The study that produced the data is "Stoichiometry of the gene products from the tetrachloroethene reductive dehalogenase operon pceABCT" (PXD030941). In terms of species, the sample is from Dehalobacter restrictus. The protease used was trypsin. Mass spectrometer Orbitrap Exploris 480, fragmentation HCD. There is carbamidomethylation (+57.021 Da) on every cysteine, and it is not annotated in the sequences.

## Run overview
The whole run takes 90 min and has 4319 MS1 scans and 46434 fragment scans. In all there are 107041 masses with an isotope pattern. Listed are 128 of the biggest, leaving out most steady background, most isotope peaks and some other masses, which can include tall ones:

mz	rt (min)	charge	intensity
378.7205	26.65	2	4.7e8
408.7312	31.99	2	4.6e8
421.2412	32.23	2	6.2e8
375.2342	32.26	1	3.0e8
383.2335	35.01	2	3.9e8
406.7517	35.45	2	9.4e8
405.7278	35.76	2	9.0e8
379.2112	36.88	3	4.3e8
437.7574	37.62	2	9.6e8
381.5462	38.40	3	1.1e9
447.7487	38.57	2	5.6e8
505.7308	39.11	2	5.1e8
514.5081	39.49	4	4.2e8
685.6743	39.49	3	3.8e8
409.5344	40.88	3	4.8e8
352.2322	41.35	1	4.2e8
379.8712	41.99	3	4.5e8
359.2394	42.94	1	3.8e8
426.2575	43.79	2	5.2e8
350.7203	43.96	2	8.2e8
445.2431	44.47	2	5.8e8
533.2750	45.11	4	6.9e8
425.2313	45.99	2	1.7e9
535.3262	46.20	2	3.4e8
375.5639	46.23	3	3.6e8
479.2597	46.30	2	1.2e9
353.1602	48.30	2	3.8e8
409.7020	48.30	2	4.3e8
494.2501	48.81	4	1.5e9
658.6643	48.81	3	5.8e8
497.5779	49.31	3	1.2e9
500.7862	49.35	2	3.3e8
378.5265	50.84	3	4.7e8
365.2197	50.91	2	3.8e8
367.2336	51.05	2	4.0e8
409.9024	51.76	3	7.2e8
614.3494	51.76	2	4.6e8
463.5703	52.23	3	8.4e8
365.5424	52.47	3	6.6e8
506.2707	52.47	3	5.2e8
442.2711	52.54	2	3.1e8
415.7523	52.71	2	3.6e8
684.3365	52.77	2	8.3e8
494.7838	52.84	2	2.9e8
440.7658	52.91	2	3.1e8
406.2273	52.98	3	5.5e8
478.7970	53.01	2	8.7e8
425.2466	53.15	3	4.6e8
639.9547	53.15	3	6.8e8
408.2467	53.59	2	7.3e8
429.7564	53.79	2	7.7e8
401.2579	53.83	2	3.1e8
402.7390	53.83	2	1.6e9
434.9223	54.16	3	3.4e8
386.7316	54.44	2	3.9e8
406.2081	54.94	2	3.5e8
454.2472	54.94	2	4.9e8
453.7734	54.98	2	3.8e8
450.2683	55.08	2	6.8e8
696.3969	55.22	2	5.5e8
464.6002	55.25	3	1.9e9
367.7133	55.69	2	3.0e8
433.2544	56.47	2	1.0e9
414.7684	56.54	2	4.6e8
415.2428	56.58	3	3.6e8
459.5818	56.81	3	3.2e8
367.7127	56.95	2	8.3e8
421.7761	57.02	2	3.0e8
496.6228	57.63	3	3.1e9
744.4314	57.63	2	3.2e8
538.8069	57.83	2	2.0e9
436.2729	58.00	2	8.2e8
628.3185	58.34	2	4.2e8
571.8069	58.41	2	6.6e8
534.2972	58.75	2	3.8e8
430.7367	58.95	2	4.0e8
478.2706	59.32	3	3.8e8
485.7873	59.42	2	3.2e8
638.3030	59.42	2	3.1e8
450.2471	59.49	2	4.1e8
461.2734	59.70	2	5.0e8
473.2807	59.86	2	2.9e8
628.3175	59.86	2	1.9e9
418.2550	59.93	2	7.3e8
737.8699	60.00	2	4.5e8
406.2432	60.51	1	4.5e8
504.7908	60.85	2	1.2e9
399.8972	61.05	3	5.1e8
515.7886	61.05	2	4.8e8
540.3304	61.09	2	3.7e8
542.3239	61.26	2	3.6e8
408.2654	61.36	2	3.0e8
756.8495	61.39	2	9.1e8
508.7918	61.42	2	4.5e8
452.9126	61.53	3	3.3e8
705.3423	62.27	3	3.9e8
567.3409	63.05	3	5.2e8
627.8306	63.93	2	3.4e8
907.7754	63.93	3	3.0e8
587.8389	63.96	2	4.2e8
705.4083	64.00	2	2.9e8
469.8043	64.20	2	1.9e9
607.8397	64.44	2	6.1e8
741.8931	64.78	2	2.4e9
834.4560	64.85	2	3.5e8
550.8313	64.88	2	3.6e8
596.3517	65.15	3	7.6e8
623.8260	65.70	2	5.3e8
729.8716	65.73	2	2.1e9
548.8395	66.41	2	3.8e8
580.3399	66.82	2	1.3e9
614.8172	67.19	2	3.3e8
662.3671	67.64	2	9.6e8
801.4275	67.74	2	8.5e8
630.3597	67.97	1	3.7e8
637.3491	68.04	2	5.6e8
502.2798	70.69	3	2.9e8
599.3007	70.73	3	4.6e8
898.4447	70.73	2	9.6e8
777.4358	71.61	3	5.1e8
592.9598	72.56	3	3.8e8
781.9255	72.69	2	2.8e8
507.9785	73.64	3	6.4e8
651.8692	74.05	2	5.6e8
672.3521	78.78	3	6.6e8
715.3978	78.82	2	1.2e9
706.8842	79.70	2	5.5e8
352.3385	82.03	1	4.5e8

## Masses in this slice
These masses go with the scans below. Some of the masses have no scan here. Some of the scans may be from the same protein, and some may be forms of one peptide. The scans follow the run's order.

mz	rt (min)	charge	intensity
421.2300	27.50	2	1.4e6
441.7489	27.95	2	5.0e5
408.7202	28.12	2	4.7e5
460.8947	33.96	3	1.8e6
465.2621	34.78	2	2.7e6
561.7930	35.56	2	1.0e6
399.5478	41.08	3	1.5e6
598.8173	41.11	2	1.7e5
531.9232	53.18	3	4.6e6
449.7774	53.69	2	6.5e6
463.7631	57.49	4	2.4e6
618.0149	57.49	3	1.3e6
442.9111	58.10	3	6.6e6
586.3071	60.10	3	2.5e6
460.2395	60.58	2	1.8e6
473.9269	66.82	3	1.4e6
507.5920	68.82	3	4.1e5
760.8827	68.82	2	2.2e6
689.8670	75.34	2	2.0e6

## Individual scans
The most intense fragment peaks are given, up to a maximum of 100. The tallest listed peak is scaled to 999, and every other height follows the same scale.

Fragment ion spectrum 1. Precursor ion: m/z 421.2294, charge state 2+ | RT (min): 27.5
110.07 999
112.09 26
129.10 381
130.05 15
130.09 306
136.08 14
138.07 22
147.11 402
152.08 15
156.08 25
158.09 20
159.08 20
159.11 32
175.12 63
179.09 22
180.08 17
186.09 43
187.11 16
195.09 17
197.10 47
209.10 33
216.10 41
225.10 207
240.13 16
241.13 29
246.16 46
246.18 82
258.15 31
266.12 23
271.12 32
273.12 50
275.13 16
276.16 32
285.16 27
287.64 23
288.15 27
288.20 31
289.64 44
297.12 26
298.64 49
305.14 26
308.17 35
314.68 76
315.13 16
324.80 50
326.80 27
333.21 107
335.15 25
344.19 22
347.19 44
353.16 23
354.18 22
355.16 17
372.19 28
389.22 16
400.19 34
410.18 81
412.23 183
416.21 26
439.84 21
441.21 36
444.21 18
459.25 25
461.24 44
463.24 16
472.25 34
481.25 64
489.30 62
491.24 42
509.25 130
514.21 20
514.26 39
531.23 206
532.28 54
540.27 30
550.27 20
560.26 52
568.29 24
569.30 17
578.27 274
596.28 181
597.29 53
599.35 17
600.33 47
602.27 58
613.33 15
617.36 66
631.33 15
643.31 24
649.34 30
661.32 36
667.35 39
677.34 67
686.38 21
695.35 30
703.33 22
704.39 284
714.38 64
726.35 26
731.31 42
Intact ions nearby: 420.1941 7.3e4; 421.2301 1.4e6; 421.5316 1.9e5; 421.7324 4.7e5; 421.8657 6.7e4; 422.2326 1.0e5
Rank 1: HSQGVSVK (secure)
Source protein: GTP diphosphokinase (GQ588_08920, A0A857DK40)
Fragment assignments: y(1) = 147.11 | y(2) = 246.18 | y(3) = 333.21 | y(5) = 489.30 | y(6) = 617.36 | y(7) = 704.39 | b(2) = 225.10 | b(3) = 353.16 | b(4) = 410.18 | b(5) = 509.25 | b(6) = 596.28 | b(6)++ = 298.64 | b(7) = 695.35 | y(1)-H2O = 129.10 | y(1)-NH3 = 130.09 | y(6)-H2O = 599.35 | y(6)-NH3 = 600.33 | y(7)-H2O = 686.38 | b(3)-H2O = 335.15 | b(5)-H2O = 491.24 | b(6)-H2O = 578.27 | b(6)-H2O++ = 289.64 | b(7)-H2O = 677.34 | a(2) = 197.10 | a(5) = 481.25 | a(6) = 568.29 | a(7) = 667.35 | p-H2O++ = 412.23 | QG-CO internal = 158.09 | VS-CO internal = 159.11 | QG internal = 186.09 | VS internal = 187.11 | SQ internal = 216.10 | SQG internal = 273.12 | QGV internal = 285.16 | SQGV internal = 372.19 | imm. H = 110.07

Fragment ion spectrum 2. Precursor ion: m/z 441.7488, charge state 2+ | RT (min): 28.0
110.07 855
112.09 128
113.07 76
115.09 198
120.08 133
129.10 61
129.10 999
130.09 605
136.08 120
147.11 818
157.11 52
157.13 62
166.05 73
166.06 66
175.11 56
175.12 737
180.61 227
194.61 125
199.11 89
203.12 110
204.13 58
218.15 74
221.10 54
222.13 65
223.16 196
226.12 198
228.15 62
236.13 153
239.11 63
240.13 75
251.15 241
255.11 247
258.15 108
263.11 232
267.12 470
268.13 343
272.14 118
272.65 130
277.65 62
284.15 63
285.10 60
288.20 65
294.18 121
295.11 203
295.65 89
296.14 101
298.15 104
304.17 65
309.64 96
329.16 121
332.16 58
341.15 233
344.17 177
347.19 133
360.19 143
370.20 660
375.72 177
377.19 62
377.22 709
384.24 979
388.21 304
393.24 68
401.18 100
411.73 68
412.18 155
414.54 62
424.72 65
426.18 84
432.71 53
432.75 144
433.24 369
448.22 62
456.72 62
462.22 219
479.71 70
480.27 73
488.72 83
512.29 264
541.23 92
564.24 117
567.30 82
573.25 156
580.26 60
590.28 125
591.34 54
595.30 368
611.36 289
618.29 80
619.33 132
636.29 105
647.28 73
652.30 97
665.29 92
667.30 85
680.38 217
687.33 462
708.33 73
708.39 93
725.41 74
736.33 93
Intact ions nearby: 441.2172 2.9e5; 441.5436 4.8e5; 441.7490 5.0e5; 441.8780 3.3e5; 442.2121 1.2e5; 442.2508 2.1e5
Rank 1: DRVSHIR (uncertain)
Source protein: GTP diphosphokinase (GQ588_08920, A0A857DK40), if the peptide is right
Fragment assignments: y(1) = 175.12 | y(2) = 288.20 | y(4) = 512.29 | y(5) = 611.36 | y(6)++ = 384.24 | b(2) = 272.14 | b(5) = 595.30 | b(5)++ = 298.15 | b(6) = 708.39 | y(1)-H2O = 157.11 | y(6)-NH3++ = 375.72 | b(2)-NH3 = 255.11 | a(5) = 567.30 | a(6) = 680.38 | p-H2O++ = 432.75 | p-NH3++ = 433.24 | RVSH internal = 480.27 | imm. H = 110.07 | imm. R-NH3 = 112.09
Probable second peptide in the scan: HIHM[Oxidation]TPQDAEK [z=3] - y(1) = 147.11 | b(2) = 251.15 | y(3) = 347.19 | b(3) = 388.21 | y(4) = 462.22 | y(5) = 590.28 | b(5) = 636.29 | y(6) = 687.33

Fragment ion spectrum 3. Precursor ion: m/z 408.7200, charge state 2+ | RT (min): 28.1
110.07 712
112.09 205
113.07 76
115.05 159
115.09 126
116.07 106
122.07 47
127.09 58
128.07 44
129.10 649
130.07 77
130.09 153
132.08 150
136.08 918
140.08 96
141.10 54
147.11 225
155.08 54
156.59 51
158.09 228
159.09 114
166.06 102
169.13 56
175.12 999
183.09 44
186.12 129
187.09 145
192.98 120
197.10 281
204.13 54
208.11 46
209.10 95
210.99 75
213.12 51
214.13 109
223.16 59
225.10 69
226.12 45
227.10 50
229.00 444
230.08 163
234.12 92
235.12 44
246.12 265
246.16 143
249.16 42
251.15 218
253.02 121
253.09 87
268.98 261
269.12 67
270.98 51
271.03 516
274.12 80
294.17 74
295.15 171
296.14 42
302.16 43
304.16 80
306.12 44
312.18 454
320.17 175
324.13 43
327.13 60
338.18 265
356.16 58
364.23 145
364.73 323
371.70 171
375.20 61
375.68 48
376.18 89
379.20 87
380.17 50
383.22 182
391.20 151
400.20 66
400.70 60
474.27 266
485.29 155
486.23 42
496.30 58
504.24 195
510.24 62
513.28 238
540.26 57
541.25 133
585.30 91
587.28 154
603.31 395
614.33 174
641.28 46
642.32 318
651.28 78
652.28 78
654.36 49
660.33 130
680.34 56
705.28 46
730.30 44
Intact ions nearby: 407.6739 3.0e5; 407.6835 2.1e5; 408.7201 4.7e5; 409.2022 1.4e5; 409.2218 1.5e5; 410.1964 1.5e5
Rank 1: GREGLER (outside chance)
Source protein: GTP diphosphokinase (GQ588_08920, A0A857DK40), if the peptide is right
Fragment assignments: y(1) = 175.12 | y(2) = 304.16 | y(4) = 474.27 | y(5) = 603.31 | y(5)++ = 302.16 | b(2) = 214.13 | b(4) = 400.20 | b(5) = 513.28 | b(6) = 642.32 | y(1)-NH3 = 158.09 | y(5)-H2O = 585.30 | y(6)-NH3++ = 371.70 | b(2)-NH3 = 197.10 | a(5) = 485.29 | a(6) = 614.33 | imm. R-NH3 = 112.09

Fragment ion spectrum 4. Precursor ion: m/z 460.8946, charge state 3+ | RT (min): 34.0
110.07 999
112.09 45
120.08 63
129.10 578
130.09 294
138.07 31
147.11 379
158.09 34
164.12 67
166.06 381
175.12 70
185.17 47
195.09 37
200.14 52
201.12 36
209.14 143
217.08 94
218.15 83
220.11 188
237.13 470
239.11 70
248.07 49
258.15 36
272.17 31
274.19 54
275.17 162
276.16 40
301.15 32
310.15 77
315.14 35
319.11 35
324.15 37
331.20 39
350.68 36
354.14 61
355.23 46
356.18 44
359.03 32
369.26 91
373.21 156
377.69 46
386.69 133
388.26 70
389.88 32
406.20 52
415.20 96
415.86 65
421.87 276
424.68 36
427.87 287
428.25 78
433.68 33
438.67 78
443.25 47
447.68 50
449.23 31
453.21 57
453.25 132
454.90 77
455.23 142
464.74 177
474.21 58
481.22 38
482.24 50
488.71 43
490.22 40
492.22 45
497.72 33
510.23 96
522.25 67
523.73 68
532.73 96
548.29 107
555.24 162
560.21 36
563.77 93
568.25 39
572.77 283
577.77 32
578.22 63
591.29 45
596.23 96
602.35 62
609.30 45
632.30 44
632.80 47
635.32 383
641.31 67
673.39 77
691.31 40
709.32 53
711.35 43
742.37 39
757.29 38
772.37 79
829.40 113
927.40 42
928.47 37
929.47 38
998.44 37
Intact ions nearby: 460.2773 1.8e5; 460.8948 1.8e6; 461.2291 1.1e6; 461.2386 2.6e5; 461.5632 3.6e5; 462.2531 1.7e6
Rank 1: VHTDVGHSCIGAK (secure)
Source protein: GTP diphosphokinase (GQ588_08920, A0A857DK40)
Fragment assignments: y(1) = 147.11 | y(2) = 218.15 | y(3) = 275.17 | y(4) = 388.26 | y(5) = 548.29 | y(6) = 635.32 | y(7) = 772.37 | y(7)++ = 386.69 | y(8) = 829.40 | y(8)++ = 415.20 | y(9) = 928.47 | y(9)++ = 464.74 | y(10)++ = 522.25 | y(11)++ = 572.77 | y(12)++ = 641.31 | y(12)+++ = 427.87 | b(2) = 237.13 | b(4) = 453.21 | b(6) = 609.30 | y(1)-H2O = 129.10 | y(1)-NH3 = 130.09 | y(2)-H2O = 200.14 | y(2)-NH3 = 201.12 | y(3)-NH3 = 258.15 | y(7)-H2O++ = 377.69 | y(8)-H2O++ = 406.20 | y(11)-H2O++ = 563.77 | y(12)-H2O++ = 632.30 | b(6)-H2O = 591.29 | a(2) = 209.14 | p-H2O+++ = 454.90 | GH internal = 195.09 | TD internal = 217.08 | HT internal = 239.11 | SC internal = 248.07 | HTD internal = 354.14 | imm. H = 110.07 | y(12)-H2O++ isotope = 632.80 | y(9) isotope = 929.47

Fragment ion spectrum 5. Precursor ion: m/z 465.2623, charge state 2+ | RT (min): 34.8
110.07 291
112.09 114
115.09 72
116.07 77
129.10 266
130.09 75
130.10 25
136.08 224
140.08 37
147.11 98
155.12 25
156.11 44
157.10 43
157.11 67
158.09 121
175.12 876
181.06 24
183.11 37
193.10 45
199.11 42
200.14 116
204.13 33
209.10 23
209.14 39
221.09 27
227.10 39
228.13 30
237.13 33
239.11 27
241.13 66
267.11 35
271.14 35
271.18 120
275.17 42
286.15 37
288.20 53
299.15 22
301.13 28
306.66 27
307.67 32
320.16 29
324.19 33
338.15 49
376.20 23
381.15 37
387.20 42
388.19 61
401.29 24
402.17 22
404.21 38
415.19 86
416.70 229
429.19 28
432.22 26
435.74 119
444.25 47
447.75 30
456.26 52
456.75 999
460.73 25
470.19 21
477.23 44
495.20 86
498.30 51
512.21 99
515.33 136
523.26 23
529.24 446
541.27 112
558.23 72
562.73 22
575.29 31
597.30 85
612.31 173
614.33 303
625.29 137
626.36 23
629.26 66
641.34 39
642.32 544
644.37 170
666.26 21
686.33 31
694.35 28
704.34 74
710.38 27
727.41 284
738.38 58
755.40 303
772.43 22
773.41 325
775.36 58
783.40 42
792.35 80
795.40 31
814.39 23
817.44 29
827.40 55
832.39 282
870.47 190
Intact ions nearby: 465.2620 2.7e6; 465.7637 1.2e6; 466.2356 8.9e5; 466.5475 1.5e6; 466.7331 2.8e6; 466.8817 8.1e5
Rank 1: REENIIR (secure)
Source protein: GTP diphosphokinase (GQ588_08920, A0A857DK40)
Fragment assignments: y(1) = 175.12 | y(2) = 288.20 | y(3) = 401.29 | y(4) = 515.33 | y(5) = 644.37 | y(6) = 773.41 | b(2) = 286.15 | b(3) = 415.19 | b(4) = 529.24 | b(5) = 642.32 | b(6) = 755.40 | y(1)-H2O = 157.11 | y(1)-NH3 = 158.09 | y(2)-NH3 = 271.18 | y(4)-NH3 = 498.30 | y(5)-H2O = 626.36 | b(4)-NH3 = 512.21 | b(5)-NH3 = 625.29 | b(6)-NH3 = 738.38 | a(3) = 387.20 | a(5) = 614.33 | a(6) = 727.41 | p-H2O++ = 456.26 | p-NH3++ = 456.75 | NI-CO internal = 200.14 | NI internal = 228.13 | imm. R-NH3 = 112.09

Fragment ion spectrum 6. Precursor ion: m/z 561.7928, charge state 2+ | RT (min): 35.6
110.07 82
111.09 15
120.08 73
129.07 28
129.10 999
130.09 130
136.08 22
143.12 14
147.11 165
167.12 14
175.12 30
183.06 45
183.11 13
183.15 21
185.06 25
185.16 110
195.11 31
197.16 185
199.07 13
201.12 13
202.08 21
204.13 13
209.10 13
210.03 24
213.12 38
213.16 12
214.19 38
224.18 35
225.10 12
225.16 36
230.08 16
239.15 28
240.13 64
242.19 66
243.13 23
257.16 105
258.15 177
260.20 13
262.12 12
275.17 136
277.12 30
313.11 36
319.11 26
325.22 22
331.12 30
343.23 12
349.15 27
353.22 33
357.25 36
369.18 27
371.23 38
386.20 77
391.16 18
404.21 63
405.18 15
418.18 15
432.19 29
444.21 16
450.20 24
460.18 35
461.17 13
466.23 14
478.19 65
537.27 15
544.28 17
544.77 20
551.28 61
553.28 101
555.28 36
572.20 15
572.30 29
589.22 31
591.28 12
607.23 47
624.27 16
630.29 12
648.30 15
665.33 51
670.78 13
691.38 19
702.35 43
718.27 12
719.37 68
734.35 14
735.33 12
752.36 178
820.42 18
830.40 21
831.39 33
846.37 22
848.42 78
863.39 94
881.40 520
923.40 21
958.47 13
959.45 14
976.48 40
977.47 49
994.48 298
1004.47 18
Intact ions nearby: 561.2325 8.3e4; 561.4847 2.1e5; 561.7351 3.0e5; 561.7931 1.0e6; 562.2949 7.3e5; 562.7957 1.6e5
Rank 1: KIESNFEQK (secure)
Source protein: GTP diphosphokinase (GQ588_08920, A0A857DK40)
Fragment assignments: y(1) = 147.11 | y(2) = 275.17 | y(3) = 404.21 | y(4) = 551.28 | y(5) = 665.33 | y(6) = 752.36 | y(7) = 881.40 | y(8) = 994.48 | b(2) = 242.19 | b(3) = 371.23 | b(5) = 572.30 | b(6) = 719.37 | b(7) = 848.42 | b(8) = 976.48 | y(1)-H2O = 129.10 | y(1)-NH3 = 130.09 | y(2)-H2O = 257.16 | y(2)-NH3 = 258.15 | y(3)-H2O = 386.20 | y(5)-NH3 = 648.30 | y(6)-H2O = 734.35 | y(6)-NH3 = 735.33 | y(7)-H2O = 863.39 | y(8)-NH3 = 977.47 | b(2)-H2O = 224.18 | b(2)-NH3 = 225.16 | b(3)-H2O = 353.22 | b(5)-NH3 = 555.28 | b(6)-NH3 = 702.35 | b(7)-H2O = 830.40 | b(7)-NH3 = 831.39 | b(8)-H2O = 958.47 | b(8)-NH3 = 959.45 | a(2) = 214.19 | a(3) = 343.23 | a(6) = 691.38 | a(7) = 820.42 | p-NH3++ = 553.28 | SN internal = 202.08 | IE internal = 243.13 | NF internal = 262.12 | FE internal = 277.12 | ESN-H2O internal = 313.11 | ESN internal = 331.12 | SNF internal = 349.15 | NFE internal = 391.16 | FEQ internal = 405.18 | IESN internal = 444.21 | ESNF internal = 478.19 | imm. F = 120.08

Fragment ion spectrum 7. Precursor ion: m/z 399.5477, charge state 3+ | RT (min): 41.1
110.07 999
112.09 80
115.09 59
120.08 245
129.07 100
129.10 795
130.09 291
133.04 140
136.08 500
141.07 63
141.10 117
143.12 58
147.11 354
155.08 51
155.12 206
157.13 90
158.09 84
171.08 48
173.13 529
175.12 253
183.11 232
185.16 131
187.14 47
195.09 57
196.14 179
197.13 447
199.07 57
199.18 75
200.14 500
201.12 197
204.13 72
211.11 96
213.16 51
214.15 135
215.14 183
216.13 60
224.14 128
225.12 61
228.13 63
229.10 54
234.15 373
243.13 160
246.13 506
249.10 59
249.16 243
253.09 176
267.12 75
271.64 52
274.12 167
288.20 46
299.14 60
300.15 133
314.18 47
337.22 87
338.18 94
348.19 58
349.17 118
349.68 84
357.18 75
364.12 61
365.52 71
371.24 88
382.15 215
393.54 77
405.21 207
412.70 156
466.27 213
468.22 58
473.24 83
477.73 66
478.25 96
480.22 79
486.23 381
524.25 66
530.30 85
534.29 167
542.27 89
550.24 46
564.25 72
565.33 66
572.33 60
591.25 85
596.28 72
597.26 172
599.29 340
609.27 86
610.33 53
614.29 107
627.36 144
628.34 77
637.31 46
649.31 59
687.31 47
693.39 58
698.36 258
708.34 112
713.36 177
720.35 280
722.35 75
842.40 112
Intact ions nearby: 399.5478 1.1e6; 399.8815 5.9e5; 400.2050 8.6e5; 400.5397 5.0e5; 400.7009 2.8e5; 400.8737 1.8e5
Rank 1: QLLEVQHDSK (secure)
Source protein: GTP diphosphokinase (GQ588_08920, A0A857DK40)
Fragment assignments: y(1) = 147.11 | y(2) = 234.15 | y(3) = 349.17 | y(4) = 486.23 | y(5) = 614.29 | y(6) = 713.36 | y(6)++ = 357.18 | y(7) = 842.40 | y(8)++ = 478.25 | y(1)-H2O = 129.10 | y(1)-NH3 = 130.09 | y(2)-H2O = 216.13 | y(4)-H2O = 468.22 | y(5)-H2O = 596.28 | y(5)-NH3 = 597.26 | y(5)-NH3++ = 299.14 | y(7)-H2O++ = 412.70 | b(2)-H2O = 224.14 | b(2)-NH3 = 225.12 | b(3)-H2O = 337.22 | b(4)-H2O = 466.27 | b(5)-H2O = 565.33 | b(6)-H2O = 693.39 | b(8)-H2O++ = 473.24 | a(2) = 214.15 | p-H2O+++ = 393.54 | VQHD internal = 480.22 | imm. H = 110.07
Probable second peptide in the scan: NICLVGHGGSGK [z=3] - y(2) = 204.13 | b(2) = 228.13 | y(4) = 348.19 | y(5) = 405.21 | y(6) = 542.27 | y(7) = 599.29 | y(8) = 698.36

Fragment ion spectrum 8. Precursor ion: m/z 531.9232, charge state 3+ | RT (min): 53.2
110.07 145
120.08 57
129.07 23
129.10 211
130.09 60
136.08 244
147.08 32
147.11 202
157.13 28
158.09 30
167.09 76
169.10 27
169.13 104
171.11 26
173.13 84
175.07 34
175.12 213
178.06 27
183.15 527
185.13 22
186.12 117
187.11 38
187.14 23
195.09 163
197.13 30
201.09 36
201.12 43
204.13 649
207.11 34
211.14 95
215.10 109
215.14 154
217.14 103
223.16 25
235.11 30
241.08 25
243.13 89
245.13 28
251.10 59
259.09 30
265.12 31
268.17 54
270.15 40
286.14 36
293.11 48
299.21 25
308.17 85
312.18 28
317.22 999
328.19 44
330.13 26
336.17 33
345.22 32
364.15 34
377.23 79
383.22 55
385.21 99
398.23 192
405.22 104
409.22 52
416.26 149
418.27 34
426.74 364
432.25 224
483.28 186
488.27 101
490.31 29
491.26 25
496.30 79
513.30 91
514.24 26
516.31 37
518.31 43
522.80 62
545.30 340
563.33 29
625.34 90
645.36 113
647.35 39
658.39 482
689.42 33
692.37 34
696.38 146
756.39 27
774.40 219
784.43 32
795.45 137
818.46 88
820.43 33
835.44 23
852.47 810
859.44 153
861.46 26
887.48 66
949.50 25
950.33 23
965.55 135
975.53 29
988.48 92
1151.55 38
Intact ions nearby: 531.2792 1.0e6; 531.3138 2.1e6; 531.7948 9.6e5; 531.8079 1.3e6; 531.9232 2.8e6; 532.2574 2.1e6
Rank 1: IEEAYEYAELAHR (probable)
Source protein: GTP diphosphokinase (GQ588_08920, A0A857DK40)
Fragment assignments: y(1) = 175.12 | y(2) = 312.18 | y(3) = 383.22 | y(4) = 496.30 | y(5) = 625.34 | y(6) = 696.38 | y(7) = 859.44 | y(8) = 988.48 | y(9) = 1151.55 | b(2) = 243.13 | y(1)-NH3 = 158.09 | a(2) = 215.14 | imm. H = 110.07 | imm. Y = 136.08
Probable second peptide in the scan: SSIEEELVR [z=2] - b(2) = 175.07 | y(4) = 516.31 | y(5) = 645.36 | y(6) = 774.40 | y(7) = 887.48

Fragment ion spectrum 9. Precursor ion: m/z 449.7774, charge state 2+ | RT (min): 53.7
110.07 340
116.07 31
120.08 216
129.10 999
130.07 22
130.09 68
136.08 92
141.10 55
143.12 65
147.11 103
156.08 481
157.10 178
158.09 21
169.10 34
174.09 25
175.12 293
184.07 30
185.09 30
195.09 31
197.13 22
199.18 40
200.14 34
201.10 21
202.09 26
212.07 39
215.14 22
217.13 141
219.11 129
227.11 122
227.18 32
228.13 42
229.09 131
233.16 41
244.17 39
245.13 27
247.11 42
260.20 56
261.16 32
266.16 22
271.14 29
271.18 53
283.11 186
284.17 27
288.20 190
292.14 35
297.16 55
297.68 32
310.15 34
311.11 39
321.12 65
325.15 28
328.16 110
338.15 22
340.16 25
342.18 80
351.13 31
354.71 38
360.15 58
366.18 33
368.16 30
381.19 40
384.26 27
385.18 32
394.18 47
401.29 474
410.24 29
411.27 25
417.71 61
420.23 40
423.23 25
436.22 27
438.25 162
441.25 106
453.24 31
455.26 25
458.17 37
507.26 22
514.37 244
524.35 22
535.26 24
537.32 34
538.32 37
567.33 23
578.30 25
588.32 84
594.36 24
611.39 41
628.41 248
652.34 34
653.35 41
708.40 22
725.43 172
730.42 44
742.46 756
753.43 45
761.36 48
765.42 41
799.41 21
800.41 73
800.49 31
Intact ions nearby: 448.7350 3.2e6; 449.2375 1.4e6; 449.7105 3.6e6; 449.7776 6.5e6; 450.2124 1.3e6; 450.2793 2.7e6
Rank 1: GVNNILIR (secure)
Source protein: GTP diphosphokinase (GQ588_08920, A0A857DK40)
Fragment assignments: y(1) = 175.12 | y(2) = 288.20 | y(3) = 401.29 | y(4) = 514.37 | y(5) = 628.41 | y(6) = 742.46 | b(2) = 157.10 | b(3) = 271.14 | b(4) = 385.18 | y(1)-NH3 = 158.09 | y(2)-NH3 = 271.18 | y(3)-NH3 = 384.26 | y(5)-NH3 = 611.39 | y(6)-NH3 = 725.43 | b(4)-NH3 = 368.16 | a(2) = 129.10 | IL-CO internal = 199.18 | NI-CO internal = 200.14 | NN-CO internal = 201.10 | IL internal = 227.18 | NI internal = 228.13 | NN internal = 229.09 | VNN internal = 328.16 | NNI internal = 342.18 | VNNI internal = 441.25 | NNIL internal = 455.26

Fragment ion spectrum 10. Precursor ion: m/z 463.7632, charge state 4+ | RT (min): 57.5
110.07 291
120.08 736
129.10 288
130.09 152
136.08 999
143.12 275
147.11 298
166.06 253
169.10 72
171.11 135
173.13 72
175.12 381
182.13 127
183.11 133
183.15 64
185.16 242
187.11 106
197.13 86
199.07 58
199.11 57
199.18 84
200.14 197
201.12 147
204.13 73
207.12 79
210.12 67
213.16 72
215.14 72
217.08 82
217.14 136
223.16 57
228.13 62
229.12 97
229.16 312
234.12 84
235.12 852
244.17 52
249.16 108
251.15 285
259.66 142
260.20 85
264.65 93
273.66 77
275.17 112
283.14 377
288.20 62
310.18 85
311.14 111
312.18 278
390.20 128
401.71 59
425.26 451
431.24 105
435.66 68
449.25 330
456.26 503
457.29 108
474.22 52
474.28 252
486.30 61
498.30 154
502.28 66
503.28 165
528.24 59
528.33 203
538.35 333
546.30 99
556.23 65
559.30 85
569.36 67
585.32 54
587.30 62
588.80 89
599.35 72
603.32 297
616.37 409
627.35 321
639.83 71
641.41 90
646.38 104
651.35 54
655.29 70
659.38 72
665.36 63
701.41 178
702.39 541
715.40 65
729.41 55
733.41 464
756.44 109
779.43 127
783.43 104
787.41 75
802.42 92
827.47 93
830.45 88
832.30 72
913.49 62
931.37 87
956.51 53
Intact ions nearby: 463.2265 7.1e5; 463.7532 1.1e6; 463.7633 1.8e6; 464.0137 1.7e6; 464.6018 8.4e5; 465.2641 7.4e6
Rank 1: IRLDEVGIEADIAGRPK (probable)
Source protein: GTP diphosphokinase (GQ588_08920, A0A857DK40)
Fragment assignments: y(1) = 147.11 | y(2) = 244.17 | y(4) = 457.29 | y(5) = 528.33 | y(6) = 641.41 | y(7) = 756.44 | y(8) = 827.47 | y(9) = 956.51 | b(4) = 498.30 | b(5) = 627.35 | b(7) = 783.43 | y(1)-H2O = 129.10 | y(1)-NH3 = 130.09 | a(5) = 599.35
Probable second peptide in the scan: FYIIDAGK [z=2] - y(2) = 204.13 | y(3) = 275.17 | b(2) = 311.14 | y(4) = 390.20 | y(5) = 503.28 | y(6) = 616.37 | y(7) = 779.43

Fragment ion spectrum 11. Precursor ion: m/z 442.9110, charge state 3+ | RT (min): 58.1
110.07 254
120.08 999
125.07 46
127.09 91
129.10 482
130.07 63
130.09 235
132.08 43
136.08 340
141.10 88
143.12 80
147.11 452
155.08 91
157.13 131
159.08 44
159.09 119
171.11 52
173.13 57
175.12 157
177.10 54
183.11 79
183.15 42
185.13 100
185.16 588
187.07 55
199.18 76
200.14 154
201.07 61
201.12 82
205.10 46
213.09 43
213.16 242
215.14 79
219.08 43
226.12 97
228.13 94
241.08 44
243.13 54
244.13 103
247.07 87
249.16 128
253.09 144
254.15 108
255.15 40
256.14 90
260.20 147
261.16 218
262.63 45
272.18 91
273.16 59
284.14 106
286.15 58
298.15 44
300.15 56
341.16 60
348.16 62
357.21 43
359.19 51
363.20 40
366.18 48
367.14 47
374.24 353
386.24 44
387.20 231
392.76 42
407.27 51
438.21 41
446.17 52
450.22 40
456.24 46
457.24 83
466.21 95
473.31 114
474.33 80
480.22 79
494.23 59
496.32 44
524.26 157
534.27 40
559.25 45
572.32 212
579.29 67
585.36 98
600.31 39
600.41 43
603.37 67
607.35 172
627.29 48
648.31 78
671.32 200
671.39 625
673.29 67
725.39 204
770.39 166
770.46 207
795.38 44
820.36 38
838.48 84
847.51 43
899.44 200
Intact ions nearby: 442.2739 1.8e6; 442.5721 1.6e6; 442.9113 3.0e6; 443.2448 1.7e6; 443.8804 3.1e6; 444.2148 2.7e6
Rank 1: NLDHLNFVLNK (secure)
Source protein: GTP diphosphokinase (GQ588_08920, A0A857DK40)
Fragment assignments: y(1) = 147.11 | y(2) = 261.16 | y(3) = 374.24 | y(4) = 473.31 | b(2) = 228.13 | b(4) = 480.22 | y(1)-H2O = 129.10 | y(1)-NH3 = 130.09 | y(2)-NH3 = 244.13 | y(3)-NH3 = 357.21 | a(2) = 200.14 | LDH internal = 366.18 | imm. H = 110.07 | imm. F = 120.08

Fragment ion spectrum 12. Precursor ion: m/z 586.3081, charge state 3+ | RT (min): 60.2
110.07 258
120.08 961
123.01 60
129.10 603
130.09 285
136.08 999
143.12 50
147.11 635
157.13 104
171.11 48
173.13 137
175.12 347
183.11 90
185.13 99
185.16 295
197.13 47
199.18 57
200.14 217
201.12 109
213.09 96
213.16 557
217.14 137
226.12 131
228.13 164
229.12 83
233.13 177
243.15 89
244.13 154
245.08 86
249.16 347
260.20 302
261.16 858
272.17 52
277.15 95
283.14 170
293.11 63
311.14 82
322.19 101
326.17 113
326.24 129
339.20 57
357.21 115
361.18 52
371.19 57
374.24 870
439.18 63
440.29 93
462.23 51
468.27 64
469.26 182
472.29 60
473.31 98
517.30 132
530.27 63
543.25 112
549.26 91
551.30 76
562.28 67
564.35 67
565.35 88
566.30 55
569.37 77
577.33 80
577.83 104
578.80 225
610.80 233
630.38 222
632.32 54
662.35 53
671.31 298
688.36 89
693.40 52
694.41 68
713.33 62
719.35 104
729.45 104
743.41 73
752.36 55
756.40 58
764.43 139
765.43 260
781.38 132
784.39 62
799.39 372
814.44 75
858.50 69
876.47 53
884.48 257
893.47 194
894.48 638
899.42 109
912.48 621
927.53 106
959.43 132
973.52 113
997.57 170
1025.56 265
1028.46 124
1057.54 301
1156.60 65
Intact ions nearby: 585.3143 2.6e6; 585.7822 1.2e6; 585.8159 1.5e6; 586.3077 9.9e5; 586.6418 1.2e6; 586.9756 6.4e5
Rank 1: ERQEQIDEVIEQLK (probable)
Source protein: GTP diphosphokinase (GQ588_08920, A0A857DK40)
Fragment assignments: y(1) = 147.11 | y(2) = 260.20 | y(4) = 517.30 | y(5) = 630.38 | y(6) = 729.45 | y(7) = 858.50 | y(8) = 973.52 | y(13)++ = 814.44 | b(4) = 543.25 | b(5) = 671.31 | b(6) = 784.39 | b(7) = 899.42 | b(8) = 1028.46 | y(1)-H2O = 129.10 | y(1)-NH3 = 130.09 | a(6) = 756.40

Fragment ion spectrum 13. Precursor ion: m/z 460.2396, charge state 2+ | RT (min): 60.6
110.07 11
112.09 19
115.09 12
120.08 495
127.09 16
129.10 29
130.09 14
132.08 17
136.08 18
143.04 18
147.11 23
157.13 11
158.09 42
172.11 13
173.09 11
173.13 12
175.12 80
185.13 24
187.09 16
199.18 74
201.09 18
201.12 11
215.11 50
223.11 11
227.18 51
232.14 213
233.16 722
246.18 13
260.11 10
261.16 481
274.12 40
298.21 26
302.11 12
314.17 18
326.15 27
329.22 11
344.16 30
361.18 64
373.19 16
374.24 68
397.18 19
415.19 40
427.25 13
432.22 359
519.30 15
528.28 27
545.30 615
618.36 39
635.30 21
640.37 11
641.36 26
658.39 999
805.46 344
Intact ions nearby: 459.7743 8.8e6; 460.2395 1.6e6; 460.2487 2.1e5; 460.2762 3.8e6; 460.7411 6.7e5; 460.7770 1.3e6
Rank 1: DWVCLVK (uncertain)
Source protein: GTP diphosphokinase (GQ588_08920, A0A857DK40), if the peptide is right
Fragment assignments: y(1) = 147.11 | y(2) = 246.18 | y(4) = 519.30 | y(5) = 618.36 | b(2) = 302.11 | y(1)-H2O = 129.10 | y(1)-NH3 = 130.09 | a(2) = 274.12

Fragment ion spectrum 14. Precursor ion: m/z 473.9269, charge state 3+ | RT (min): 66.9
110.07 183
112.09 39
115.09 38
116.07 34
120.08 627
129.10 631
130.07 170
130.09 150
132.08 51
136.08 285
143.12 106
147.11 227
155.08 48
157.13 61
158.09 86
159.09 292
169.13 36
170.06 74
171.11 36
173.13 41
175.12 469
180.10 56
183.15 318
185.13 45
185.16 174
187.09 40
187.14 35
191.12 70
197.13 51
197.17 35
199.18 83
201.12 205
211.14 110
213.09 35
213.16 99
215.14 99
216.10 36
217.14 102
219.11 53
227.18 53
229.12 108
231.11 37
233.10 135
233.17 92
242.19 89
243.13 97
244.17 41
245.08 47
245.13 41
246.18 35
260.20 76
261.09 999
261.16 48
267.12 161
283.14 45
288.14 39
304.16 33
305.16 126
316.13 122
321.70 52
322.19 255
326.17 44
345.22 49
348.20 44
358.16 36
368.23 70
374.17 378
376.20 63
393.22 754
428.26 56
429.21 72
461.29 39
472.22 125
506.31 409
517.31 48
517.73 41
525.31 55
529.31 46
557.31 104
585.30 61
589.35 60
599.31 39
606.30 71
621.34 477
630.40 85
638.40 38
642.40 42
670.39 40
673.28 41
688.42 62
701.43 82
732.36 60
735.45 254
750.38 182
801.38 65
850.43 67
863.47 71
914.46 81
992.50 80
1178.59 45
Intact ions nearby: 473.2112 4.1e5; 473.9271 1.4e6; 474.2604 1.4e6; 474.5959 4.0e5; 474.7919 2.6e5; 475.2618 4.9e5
Rank 1: IKWELEDLAFR (secure)
Source protein: GTP diphosphokinase (GQ588_08920, A0A857DK40)
Fragment assignments: y(1) = 175.12 | y(2) = 322.19 | y(3) = 393.22 | y(4) = 506.31 | y(5) = 621.34 | y(6) = 750.38 | y(7) = 863.47 | y(8) = 992.50 | y(9) = 1178.59 | b(2) = 242.19 | b(3) = 428.26 | b(4) = 557.31 | b(5) = 670.39 | b(7) = 914.46 | y(1)-NH3 = 158.09 | y(2)-NH3 = 305.16 | y(3)-NH3 = 376.20 | y(6)-H2O = 732.36 | a(4) = 529.31 | a(5) = 642.40 | LED internal = 358.16 | WEL internal = 429.21 | imm. R-NH3 = 112.09 | imm. F = 120.08 | imm. W = 159.09

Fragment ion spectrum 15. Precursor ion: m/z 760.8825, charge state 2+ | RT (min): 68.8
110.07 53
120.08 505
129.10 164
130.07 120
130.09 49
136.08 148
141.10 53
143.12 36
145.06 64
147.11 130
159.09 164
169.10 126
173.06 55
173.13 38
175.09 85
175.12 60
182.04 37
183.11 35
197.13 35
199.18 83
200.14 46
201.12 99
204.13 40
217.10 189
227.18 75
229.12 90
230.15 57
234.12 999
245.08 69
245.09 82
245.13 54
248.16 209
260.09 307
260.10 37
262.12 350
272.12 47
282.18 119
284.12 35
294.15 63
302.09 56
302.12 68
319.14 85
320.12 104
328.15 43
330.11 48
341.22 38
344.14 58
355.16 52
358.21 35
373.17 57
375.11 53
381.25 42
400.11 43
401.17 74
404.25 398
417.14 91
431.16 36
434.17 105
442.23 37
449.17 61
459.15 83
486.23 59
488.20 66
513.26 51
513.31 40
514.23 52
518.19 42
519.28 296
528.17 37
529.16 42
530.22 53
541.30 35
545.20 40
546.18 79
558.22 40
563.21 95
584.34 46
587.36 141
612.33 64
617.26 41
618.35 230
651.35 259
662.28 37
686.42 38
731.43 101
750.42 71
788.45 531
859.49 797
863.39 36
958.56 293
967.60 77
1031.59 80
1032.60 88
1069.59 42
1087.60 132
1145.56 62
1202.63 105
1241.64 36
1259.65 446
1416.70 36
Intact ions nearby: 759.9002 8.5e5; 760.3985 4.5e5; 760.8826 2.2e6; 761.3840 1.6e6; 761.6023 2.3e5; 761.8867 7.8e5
Rank 1: NFGDEVAGLVDGVTK (secure)
Source protein: GTP diphosphokinase (GQ588_08920, A0A857DK40)
Fragment assignments: y(1) = 147.11 | y(2) = 248.16 | y(4) = 404.25 | y(5) = 519.28 | y(6) = 618.35 | y(7) = 731.43 | y(8) = 788.45 | y(9) = 859.49 | y(10) = 958.56 | y(11) = 1087.60 | y(12) = 1202.63 | y(13) = 1259.65 | b(2) = 262.12 | b(3) = 319.14 | b(4) = 434.17 | b(5) = 563.21 | b(6) = 662.28 | y(1)-H2O = 129.10 | y(1)-NH3 = 130.09 | y(2)-H2O = 230.15 | y(11)-H2O = 1069.59 | y(13)-H2O = 1241.64 | b(2)-NH3 = 245.09 | b(4)-NH3 = 417.14 | b(5)-H2O = 545.20 | b(5)-NH3 = 546.18 | a(2) = 234.12 | GD internal = 173.06 | VT-CO internal = 173.13 | VT-H2O internal = 183.11 | VT internal = 201.12 | EV internal = 229.12 | DE internal = 245.08 | VDG internal = 272.12 | FGD internal = 320.12 | VAGL internal = 341.22 | DEV internal = 344.14 | GDEV internal = 401.17 | FGDE internal = 449.17 | imm. F = 120.08
Probable second peptide in the scan: SGDLDPAIVPFIM[Oxidation]K [z=2] - b(2) = 145.06 | b(3) = 260.09 | y(2) = 294.15 | b(4) = 373.17 | b(5) = 488.20 | y(5) = 651.35 | y(6) = 750.42 | y(9) = 1031.59

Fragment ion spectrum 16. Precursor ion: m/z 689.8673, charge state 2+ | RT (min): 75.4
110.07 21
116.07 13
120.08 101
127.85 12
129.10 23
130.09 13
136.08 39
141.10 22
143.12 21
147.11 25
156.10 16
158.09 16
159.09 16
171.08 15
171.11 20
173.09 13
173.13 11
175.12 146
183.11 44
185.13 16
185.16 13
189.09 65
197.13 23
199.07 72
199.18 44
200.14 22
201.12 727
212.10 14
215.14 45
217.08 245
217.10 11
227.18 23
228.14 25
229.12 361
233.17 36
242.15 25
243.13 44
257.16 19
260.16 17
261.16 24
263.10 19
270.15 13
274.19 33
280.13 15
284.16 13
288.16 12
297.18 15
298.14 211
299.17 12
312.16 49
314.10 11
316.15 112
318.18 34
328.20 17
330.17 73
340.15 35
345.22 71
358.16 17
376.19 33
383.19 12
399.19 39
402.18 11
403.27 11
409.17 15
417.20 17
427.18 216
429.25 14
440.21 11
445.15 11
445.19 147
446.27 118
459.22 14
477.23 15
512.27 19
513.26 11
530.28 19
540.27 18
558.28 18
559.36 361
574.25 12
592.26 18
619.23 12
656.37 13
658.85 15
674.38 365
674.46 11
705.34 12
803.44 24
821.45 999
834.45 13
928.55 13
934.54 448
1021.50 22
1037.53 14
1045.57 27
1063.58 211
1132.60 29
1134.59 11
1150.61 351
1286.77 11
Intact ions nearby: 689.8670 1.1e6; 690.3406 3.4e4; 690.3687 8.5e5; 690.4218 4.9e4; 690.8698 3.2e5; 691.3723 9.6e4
Rank 1: DLSEIFDLTAVR (secure)
Source protein: GTP diphosphokinase (GQ588_08920, A0A857DK40)
Fragment assignments: y(1) = 175.12 | y(2) = 274.19 | y(3) = 345.22 | y(4) = 446.27 | y(5) = 559.36 | y(6) = 674.38 | y(7) = 821.45 | y(8) = 934.54 | y(9) = 1063.58 | y(10) = 1150.61 | b(2) = 229.12 | b(3) = 316.15 | b(4) = 445.19 | b(5) = 558.28 | b(6) = 705.34 | y(1)-NH3 = 158.09 | y(2)-NH3 = 257.16 | y(3)-NH3 = 328.20 | y(4)-NH3 = 429.25 | y(6)-H2O = 656.37 | y(7)-H2O = 803.44 | y(9)-H2O = 1045.57 | y(10)-H2O = 1132.60 | b(3)-H2O = 298.14 | b(4)-H2O = 427.18 | b(5)-H2O = 540.27 | a(2) = 201.12 | a(3) = 288.16 | a(4) = 417.20 | AV-CO internal = 143.12 | AV internal = 171.11 | TA internal = 173.09 | SE-CO internal = 189.09 | LT-H2O internal = 197.13 | SE-H2O internal = 199.07 | LT internal = 215.14 | SE internal = 217.08 | IF-CO internal = 233.17 | EI internal = 243.13 | IF internal = 261.16 | FD internal = 263.10 | LSE-H2O internal = 312.16 | LSE internal = 330.17 | IFD internal = 376.19 | SEIF internal = 477.23 | imm. F = 120.08

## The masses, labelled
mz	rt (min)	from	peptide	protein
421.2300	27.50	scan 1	HSQGVSVK	GTP diphosphokinase (A0A857DK40)
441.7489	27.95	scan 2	DRVSHIR (only a guess)	GTP diphosphokinase (A0A857DK40), if the peptide is right
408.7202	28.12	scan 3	GREGLER (only a guess)	GTP diphosphokinase (A0A857DK40), if the peptide is right
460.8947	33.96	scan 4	VHTDVGHSCIGAK	GTP diphosphokinase (A0A857DK40)
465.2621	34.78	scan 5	REENIIR	GTP diphosphokinase (A0A857DK40)
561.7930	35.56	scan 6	KIESNFEQK	GTP diphosphokinase (A0A857DK40)
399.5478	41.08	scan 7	QLLEVQHDSK	GTP diphosphokinase (A0A857DK40)
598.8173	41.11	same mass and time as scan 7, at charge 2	QLLEVQHDSK	GTP diphosphokinase (A0A857DK40)
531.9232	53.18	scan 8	IEEAYEYAELAHR	GTP diphosphokinase (A0A857DK40)
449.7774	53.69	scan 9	GVNNILIR	GTP diphosphokinase (A0A857DK40)
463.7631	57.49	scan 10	IRLDEVGIEADIAGRPK	GTP diphosphokinase (A0A857DK40)
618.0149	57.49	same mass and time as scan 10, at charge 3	IRLDEVGIEADIAGRPK	GTP diphosphokinase (A0A857DK40)
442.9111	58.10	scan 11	NLDHLNFVLNK	GTP diphosphokinase (A0A857DK40)
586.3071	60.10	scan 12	ERQEQIDEVIEQLK	GTP diphosphokinase (A0A857DK40)
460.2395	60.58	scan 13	DWVCLVK (only a guess)	GTP diphosphokinase (A0A857DK40), if the peptide is right
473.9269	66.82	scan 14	IKWELEDLAFR	GTP diphosphokinase (A0A857DK40)
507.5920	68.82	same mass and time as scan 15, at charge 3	NFGDEVAGLVDGVTK	GTP diphosphokinase (A0A857DK40)
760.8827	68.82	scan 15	NFGDEVAGLVDGVTK	GTP diphosphokinase (A0A857DK40)
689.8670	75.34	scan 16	DLSEIFDLTAVR	GTP diphosphokinase (A0A857DK40)

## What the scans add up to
- Scans 1, 4, 5, 6, 7, 8, 9, 10, 11, 12, 14, 15 and 16: 13 peptides of GTP diphosphokinase (GQ588_08920, A0A857DK40). These scans cover residues 22-34, 87-101, 177-187, 207-237, 252-263, 345-353, 359-368, 412-424, 479-485, 569-584 and 693-703 of its 722 residues. Scans 2, 3 and 13 may belong here too.